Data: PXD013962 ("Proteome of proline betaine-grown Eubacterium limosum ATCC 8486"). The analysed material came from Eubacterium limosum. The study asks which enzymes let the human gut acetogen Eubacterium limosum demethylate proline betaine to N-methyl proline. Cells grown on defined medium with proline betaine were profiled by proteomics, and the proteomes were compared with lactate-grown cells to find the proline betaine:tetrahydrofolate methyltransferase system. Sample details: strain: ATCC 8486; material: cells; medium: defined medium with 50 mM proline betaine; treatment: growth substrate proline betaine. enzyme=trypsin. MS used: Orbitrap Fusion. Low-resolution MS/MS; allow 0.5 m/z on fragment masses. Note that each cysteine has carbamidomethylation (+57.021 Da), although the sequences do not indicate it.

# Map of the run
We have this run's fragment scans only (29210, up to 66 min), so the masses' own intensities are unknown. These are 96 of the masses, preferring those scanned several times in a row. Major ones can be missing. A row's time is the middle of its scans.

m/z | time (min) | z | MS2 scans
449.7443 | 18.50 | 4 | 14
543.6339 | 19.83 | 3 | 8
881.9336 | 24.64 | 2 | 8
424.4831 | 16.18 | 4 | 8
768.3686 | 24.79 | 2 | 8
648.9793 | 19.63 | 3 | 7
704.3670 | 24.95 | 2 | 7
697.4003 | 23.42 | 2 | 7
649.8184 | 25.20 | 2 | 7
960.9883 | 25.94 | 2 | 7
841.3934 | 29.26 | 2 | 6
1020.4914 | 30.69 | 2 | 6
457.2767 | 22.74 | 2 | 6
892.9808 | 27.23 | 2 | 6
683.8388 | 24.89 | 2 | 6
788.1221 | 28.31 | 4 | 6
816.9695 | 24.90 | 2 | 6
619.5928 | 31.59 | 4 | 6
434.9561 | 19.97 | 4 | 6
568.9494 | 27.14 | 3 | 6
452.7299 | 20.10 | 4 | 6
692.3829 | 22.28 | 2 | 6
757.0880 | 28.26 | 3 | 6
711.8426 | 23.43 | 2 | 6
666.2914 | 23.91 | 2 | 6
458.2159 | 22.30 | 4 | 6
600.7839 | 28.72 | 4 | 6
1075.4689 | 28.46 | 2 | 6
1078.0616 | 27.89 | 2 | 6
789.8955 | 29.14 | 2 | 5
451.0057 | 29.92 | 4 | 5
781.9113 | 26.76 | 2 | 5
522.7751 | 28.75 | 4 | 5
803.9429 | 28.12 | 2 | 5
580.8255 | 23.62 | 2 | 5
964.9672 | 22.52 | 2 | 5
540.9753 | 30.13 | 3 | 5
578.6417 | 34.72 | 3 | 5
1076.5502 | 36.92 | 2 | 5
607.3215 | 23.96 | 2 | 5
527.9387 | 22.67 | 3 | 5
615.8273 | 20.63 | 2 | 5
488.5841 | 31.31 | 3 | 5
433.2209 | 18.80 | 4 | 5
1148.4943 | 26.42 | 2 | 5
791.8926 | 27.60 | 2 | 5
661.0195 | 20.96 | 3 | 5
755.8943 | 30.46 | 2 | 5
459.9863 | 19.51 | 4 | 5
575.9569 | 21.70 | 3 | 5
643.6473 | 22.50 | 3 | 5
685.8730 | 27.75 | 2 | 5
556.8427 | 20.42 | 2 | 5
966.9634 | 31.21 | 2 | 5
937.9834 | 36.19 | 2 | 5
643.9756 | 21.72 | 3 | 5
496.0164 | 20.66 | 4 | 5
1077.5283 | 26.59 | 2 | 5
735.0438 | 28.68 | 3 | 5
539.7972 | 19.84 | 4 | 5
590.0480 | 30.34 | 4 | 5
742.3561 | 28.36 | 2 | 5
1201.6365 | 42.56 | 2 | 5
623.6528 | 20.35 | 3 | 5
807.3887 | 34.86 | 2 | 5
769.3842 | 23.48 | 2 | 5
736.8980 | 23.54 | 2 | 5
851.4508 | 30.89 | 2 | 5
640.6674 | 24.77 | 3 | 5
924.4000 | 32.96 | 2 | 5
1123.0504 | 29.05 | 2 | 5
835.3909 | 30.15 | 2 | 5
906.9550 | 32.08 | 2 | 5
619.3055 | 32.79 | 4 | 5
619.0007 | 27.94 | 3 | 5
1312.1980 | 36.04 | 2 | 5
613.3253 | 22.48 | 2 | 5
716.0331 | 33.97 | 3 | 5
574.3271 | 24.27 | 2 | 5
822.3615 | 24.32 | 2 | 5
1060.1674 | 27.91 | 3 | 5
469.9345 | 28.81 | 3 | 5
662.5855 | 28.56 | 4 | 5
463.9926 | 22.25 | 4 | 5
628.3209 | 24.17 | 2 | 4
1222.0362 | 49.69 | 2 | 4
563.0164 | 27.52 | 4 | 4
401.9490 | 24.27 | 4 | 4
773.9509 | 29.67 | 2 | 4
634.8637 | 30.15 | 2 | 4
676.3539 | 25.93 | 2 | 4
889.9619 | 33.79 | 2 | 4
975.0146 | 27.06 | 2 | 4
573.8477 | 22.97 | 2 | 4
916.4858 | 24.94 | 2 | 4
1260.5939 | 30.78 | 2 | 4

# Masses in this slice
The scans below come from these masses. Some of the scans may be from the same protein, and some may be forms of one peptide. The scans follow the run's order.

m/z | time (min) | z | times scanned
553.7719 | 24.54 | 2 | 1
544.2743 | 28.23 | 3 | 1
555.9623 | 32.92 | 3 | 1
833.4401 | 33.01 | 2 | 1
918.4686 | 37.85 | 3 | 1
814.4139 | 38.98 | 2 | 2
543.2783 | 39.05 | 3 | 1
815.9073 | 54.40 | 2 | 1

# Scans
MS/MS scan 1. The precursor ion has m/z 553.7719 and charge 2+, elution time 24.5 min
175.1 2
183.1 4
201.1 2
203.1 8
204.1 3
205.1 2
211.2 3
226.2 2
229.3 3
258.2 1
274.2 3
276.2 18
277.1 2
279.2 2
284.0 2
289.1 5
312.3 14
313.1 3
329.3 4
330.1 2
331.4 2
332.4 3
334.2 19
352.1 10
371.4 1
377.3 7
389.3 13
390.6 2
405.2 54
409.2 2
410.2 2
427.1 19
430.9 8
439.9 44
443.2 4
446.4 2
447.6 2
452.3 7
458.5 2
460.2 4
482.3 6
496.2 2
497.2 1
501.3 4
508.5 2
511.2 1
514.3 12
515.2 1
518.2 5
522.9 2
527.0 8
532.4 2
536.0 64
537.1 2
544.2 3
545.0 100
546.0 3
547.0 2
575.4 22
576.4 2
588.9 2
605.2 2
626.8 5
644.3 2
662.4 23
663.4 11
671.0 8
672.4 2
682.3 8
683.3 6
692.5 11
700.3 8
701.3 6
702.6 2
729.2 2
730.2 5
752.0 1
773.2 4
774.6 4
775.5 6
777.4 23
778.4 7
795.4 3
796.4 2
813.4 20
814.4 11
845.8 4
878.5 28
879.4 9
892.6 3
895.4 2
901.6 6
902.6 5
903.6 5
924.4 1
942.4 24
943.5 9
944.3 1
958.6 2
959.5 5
Sequences that fit:
* EVTDSWIEK | 0.99
From: Small ribosomal subunit protein bS6 (rpsF, A0A0U2VS47)
Fragment annotation: 276.2 (y2); 389.3 (y3); 575.4 (y4); 662.4 (y5); 777.4 (y6); 878.5 (y7); 439.9 (y7++); 229.3 (b2); 430.9 (y7-H2O++); 959.5 (y8-H2O); 211.2 (b2-H2O); 312.3 (b3-H2O); 427.1 (b4-H2O); 514.3 (b5-H2O); 700.3 (b6-H2O); 813.4 (b7-H2O); 942.4 (b8-H2O); 545.0 (precursor-H2O++); 515.2 (b5-H2O isotope); 576.4 (y4 isotope); 663.4 (y5 isotope); 778.4 (y6 isotope); 814.4 (b7-H2O isotope); 879.4 (y7 isotope); 943.5 (b8-H2O isotope)

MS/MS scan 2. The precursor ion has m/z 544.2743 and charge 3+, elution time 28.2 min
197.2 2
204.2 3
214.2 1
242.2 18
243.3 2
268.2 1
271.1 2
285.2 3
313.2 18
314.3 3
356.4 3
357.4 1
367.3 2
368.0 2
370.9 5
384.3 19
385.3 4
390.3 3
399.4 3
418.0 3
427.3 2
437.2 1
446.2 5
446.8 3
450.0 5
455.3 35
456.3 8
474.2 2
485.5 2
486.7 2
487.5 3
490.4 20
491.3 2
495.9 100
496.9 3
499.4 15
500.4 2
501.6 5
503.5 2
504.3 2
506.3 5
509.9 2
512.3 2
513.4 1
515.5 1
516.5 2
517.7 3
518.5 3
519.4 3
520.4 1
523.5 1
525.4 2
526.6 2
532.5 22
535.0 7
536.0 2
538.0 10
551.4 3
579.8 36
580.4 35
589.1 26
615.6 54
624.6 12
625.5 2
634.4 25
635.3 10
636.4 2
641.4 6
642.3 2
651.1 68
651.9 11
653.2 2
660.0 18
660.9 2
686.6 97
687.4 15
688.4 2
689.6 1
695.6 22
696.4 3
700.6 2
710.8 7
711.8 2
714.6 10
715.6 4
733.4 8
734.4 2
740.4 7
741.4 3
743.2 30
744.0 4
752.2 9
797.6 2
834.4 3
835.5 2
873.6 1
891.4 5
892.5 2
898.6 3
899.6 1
Sequences that fit:
* GAIAAAGEVGTVDEWGK | 0.99
From: Small ribosomal subunit protein bS6 (rpsF, A0A0U2VS47)
Fragment annotation: 204.2 (y2); 390.3 (y3); 519.4 (y4); 634.4 (y5); 733.4 (y6); 834.4 (y7); 891.4 (y8); 446.2 (y8++); 495.9 (y9++); 589.1 (y11++); 624.6 (y12++); 660.0 (y13++); 695.6 (y14++); 752.2 (y15++); 242.2 (b3); 313.2 (b4); 384.3 (b5); 455.3 (b6); 512.3 (b7); 641.4 (b8); 740.4 (b9); 797.6 (b10); 898.6 (b11); 499.4 (b12++); 714.6 (b15++); 743.2 (b16++); 579.8 (y11-H2O++); 651.1 (y13-H2O++); 686.6 (y14-H2O++); 490.4 (b12-H2O++); 385.3 (b5 isotope); 456.3 (b6 isotope); 520.4 (y4 isotope); 635.3 (y5 isotope); 642.3 (b8 isotope); 734.4 (y6 isotope); 741.4 (b9 isotope); 835.5 (y7 isotope); 892.5 (y8 isotope); 899.6 (b11 isotope)

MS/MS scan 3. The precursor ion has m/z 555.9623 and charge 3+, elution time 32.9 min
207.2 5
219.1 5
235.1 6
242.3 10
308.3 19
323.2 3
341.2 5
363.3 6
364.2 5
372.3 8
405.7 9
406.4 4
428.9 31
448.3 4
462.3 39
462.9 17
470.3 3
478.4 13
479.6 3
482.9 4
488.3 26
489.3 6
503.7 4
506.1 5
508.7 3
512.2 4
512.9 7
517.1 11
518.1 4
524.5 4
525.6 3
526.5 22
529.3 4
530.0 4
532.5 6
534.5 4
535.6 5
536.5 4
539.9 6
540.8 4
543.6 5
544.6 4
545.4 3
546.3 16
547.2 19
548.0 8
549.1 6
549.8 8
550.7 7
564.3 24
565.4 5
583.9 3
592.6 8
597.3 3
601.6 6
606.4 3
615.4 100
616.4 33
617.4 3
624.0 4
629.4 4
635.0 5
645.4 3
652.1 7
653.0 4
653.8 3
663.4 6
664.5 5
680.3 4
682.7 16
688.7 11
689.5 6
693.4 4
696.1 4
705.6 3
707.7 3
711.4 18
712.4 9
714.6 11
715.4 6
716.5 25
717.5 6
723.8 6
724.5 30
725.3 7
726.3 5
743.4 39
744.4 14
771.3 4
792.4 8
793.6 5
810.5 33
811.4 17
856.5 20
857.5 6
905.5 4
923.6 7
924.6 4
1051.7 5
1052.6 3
Sequences that fit:
* AYETVFVLQPELEK | 0.99
From: Small ribosomal subunit protein bS6 (rpsF, A0A0U2VS47)
Fragment annotation: 615.4 (y5); 308.3 (y5++); 743.4 (y6); 856.5 (y7); 428.9 (y7++); 478.4 (y8++); 716.5 (y12++); 235.1 (b2); 564.3 (b5); 711.4 (b6); 810.5 (b7); 405.7 (b7++); 923.6 (b8); 462.3 (b8++); 1051.7 (b9); 526.5 (b9++); 597.3 (y5-H2O); 546.3 (b5-H2O); 547.2 (b5-NH3); 792.4 (b7-H2O); 207.2 (a2); 565.4 (b5 isotope); 616.4 (y5 isotope); 712.4 (b6 isotope); 744.4 (y6 isotope); 793.6 (b7-H2O isotope); 811.4 (b7 isotope); 857.5 (y7 isotope); 924.6 (b8 isotope); 1052.6 (b9 isotope)

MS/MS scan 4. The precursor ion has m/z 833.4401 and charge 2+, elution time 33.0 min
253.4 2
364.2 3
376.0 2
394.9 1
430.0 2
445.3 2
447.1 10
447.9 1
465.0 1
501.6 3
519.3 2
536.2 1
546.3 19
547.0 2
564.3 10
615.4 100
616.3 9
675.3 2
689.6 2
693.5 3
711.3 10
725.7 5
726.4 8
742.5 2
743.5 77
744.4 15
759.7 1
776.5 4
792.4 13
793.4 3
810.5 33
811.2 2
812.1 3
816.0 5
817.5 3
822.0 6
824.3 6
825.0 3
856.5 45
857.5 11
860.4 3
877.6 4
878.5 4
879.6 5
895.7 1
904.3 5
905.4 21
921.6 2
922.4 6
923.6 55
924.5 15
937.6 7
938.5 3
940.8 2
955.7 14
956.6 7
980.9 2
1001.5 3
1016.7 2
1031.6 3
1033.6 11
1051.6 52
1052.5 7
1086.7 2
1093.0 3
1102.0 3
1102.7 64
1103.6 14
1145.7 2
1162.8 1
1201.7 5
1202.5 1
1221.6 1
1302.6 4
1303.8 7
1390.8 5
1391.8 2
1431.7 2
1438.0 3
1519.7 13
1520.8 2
The same neutral mass as scan 3, in a different charge state and at about the same time. The peaks in common include that scan's b5, b6, b7, b8, b9, y5, y6 and y7.
Sequences that fit:
* AYETVFVLQPELEK | 0.99
From: Small ribosomal subunit protein bS6 (rpsF, A0A0U2VS47)
Fragment annotation: 615.4 (y5); 743.5 (y6); 856.5 (y7); 955.7 (y8); 1102.7 (y9); 1201.7 (y10); 1431.7 (y12); 364.2 (b3); 564.3 (b5); 711.3 (b6); 810.5 (b7); 923.6 (b8); 1051.6 (b9); 1390.8 (b12); 1519.7 (b13); 726.4 (y6-NH3); 937.6 (y8-H2O); 447.1 (b4-H2O); 546.3 (b5-H2O); 693.5 (b6-H2O); 792.4 (b7-H2O); 905.4 (b8-H2O); 1033.6 (b9-H2O); 616.3 (y5 isotope); 744.4 (y6 isotope); 857.5 (y7 isotope); 924.5 (b8 isotope); 956.6 (y8 isotope); 1052.5 (b9 isotope); 1103.6 (y9 isotope); 1202.5 (y10 isotope); 1391.8 (b12 isotope); 1520.8 (b13 isotope)

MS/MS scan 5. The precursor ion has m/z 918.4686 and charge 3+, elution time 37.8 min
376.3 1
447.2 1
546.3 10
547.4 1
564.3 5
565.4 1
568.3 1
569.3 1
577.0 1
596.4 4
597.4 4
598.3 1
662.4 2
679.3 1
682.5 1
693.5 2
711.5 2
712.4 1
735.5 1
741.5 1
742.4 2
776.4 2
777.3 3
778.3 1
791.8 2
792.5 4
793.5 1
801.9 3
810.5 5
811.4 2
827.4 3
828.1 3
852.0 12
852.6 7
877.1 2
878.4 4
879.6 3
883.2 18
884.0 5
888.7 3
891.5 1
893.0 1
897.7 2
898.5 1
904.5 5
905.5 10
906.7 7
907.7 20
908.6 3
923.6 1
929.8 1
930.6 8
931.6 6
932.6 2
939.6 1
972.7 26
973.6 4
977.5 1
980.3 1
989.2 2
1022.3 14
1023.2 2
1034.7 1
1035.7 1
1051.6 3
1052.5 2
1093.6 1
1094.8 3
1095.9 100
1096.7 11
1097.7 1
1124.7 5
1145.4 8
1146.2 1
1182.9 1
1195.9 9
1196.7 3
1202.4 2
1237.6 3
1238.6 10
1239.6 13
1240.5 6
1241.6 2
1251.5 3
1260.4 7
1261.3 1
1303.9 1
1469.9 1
Compared with scan 4, this peptide measures about 1087.52 Da heavier. Recurring here: that scan's b5, b7 and b9.
Sequences that fit:
* AYETVFVLQPELEKEVTDSWIEK | 0.99
From: Small ribosomal subunit protein bS6 (rpsF, A0A0U2VS47)
Fragment annotation: 777.3 (y6); 878.4 (y7); 852.0 (y14++); 972.7 (y16++); 1022.3 (y17++); 1095.9 (y18++); 1145.4 (y19++); 1195.9 (y20++); 1260.4 (y21++); 564.3 (b5); 810.5 (b7); 1051.6 (b9); 989.2 (b17++); 1239.6 (b21++); 546.3 (b5-H2O); 693.5 (b6-H2O); 792.5 (b7-H2O); 905.5 (b8-H2O); 547.4 (b5-H2O isotope); 565.4 (b5 isotope); 778.3 (y6 isotope); 793.5 (b7-H2O isotope); 811.4 (b7 isotope); 879.6 (y7 isotope); 1052.5 (b9 isotope)

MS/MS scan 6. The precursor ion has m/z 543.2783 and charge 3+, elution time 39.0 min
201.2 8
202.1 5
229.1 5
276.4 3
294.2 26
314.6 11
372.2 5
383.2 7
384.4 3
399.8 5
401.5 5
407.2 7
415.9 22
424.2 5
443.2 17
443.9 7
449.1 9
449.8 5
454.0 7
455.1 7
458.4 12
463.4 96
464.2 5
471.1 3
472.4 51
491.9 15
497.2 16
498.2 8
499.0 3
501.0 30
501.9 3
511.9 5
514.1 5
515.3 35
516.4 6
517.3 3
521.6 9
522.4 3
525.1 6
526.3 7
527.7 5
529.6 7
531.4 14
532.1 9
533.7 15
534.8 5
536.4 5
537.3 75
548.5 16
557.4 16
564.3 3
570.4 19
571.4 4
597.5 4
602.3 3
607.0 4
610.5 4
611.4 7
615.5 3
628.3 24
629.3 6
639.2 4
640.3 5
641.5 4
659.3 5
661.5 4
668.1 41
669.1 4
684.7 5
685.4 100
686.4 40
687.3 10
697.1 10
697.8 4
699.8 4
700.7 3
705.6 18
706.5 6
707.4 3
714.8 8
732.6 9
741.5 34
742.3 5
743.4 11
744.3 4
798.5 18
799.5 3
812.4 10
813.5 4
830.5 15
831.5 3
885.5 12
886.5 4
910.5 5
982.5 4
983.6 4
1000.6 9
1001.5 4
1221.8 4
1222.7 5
Sequences that fit:
* AEQSVLDSLDYLFK | 0.99
From: Small ribosomal subunit protein bS6 (rpsF, A0A0U2VS47)
Fragment annotation: 294.2 (y2); 570.4 (y4); 685.4 (y5); 798.5 (y6); 885.5 (y7); 443.2 (y7++); 1000.6 (y8); 501.0 (y8++); 557.4 (y9++); 607.0 (y10++); 201.2 (b2); 515.3 (b5); 628.3 (b6); 743.4 (b7); 372.2 (b7++); 830.5 (b8); 415.9 (b8++); 472.4 (b9++); 668.1 (b12++); 741.5 (b13++); 491.9 (y8-H2O++); 548.5 (y9-H2O++); 705.6 (y12-H2O++); 497.2 (b5-H2O); 812.4 (b8-H2O); 463.4 (b9-H2O++); 732.6 (b13-H2O++); 537.3 (precursor-H2O+++); 516.4 (b5 isotope); 571.4 (y4 isotope); 629.3 (b6 isotope); 686.4 (y5 isotope); 744.3 (b7 isotope); 799.5 (y6 isotope); 813.5 (b8-H2O isotope); 831.5 (b8 isotope); 886.5 (y7 isotope); 1001.5 (y8 isotope)

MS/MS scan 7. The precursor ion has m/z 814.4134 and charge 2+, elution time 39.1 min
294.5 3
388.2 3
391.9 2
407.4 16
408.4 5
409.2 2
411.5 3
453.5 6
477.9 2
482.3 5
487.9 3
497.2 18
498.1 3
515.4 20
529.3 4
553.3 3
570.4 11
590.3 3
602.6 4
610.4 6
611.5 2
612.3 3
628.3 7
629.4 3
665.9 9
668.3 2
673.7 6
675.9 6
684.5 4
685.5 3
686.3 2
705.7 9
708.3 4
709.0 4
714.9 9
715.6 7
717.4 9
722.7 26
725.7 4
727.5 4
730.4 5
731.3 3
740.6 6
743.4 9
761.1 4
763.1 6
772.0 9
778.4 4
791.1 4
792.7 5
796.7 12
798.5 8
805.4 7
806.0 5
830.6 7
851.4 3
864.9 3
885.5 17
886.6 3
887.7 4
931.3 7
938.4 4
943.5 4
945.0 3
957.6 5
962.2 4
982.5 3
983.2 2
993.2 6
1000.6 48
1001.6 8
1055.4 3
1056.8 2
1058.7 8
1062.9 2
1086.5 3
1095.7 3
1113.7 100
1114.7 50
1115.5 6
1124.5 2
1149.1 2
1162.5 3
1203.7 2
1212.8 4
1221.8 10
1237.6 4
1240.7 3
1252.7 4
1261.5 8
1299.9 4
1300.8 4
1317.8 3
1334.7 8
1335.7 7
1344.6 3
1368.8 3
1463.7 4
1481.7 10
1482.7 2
Same neutral mass as scan 6, at another charge and at about the same time. The peaks in common include that scan's b5, b6, b7, b8, y4, y6, y7 and y8.
Sequences that fit:
* AEQSVLDSLDYLFK | 0.99
From: Small ribosomal subunit protein bS6 (rpsF, A0A0U2VS47)
Fragment annotation: 407.4 (y3); 570.4 (y4); 798.5 (y6); 885.5 (y7); 1000.6 (y8); 1113.7 (y9); 1212.8 (y10); 515.4 (b5); 628.3 (b6); 743.4 (b7); 830.6 (b8); 943.5 (b9); 1058.7 (b10); 1221.8 (b11); 1334.7 (b12); 1481.7 (b13); 982.5 (y8-H2O); 1095.7 (y9-H2O); 705.7 (y12-H2O++); 497.2 (b5-H2O); 610.4 (b6-H2O); 1203.7 (b11-H2O); 1317.8 (b12-NH3); 388.2 (a4); 408.4 (y3 isotope); 498.1 (b5-H2O isotope); 629.4 (b6 isotope); 886.6 (y7 isotope); 1001.6 (y8 isotope); 1114.7 (y9 isotope); 1335.7 (b12 isotope); 1482.7 (b13 isotope)

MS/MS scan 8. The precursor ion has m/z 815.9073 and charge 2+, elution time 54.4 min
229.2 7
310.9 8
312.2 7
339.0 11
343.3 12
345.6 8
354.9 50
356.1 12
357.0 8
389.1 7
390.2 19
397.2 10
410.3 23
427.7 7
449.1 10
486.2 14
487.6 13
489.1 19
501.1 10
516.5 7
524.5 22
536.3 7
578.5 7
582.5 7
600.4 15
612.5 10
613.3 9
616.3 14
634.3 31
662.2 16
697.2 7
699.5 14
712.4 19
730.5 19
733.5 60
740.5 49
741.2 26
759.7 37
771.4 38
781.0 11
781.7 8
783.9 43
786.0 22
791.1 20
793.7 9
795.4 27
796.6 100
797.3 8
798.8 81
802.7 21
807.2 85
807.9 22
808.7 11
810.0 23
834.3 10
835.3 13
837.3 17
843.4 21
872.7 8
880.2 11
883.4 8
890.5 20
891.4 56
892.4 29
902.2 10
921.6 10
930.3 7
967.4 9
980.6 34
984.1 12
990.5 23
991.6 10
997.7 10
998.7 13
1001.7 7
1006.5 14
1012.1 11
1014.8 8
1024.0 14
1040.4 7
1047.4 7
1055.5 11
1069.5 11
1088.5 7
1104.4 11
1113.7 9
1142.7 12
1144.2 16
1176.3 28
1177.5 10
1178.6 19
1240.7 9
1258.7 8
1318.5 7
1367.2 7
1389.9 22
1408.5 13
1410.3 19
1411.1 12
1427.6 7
Same neutral mass as scan 2, at another charge, but 26 min later. Shared peaks include scan 2's b9, b10, y3, y5, y6, y7 and y8.
Sequences that fit:
* GAIAAAGEVGTVDEWGK | 0.99
From: Small ribosomal subunit protein bS6 (rpsF, A0A0U2VS47)
Fragment annotation: 390.2 (y3); 634.3 (y5); 733.5 (y6); 834.3 (y7); 891.4 (y8); 990.5 (y9); 1318.5 (y13); 740.5 (b9); 797.3 (b10); 997.7 (b12); 1427.6 (b15); 616.3 (y5-H2O); 807.2 (precursor-H2O++); 892.4 (y8 isotope); 991.6 (y9 isotope)

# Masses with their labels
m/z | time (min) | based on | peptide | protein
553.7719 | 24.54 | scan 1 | EVTDSWIEK | rpsF
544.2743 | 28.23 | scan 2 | GAIAAAGEVGTVDEWGK | rpsF
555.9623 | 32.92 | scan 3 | AYETVFVLQPELEK | rpsF
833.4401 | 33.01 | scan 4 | AYETVFVLQPELEK | rpsF
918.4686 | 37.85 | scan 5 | AYETVFVLQPELEKEVTDSWIEK | rpsF
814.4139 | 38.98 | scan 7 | AEQSVLDSLDYLFK | rpsF
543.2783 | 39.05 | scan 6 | AEQSVLDSLDYLFK | rpsF
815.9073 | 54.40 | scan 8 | GAIAAAGEVGTVDEWGK | rpsF

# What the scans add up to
- Scans 1, 2, 3, 4, 5, 6, 7 and 8: 5 peptides of Small ribosomal subunit protein bS6 (rpsF, A0A0U2VS47). These scans cover residues 3-25, 28-44 and 67-80 of its 95 residues.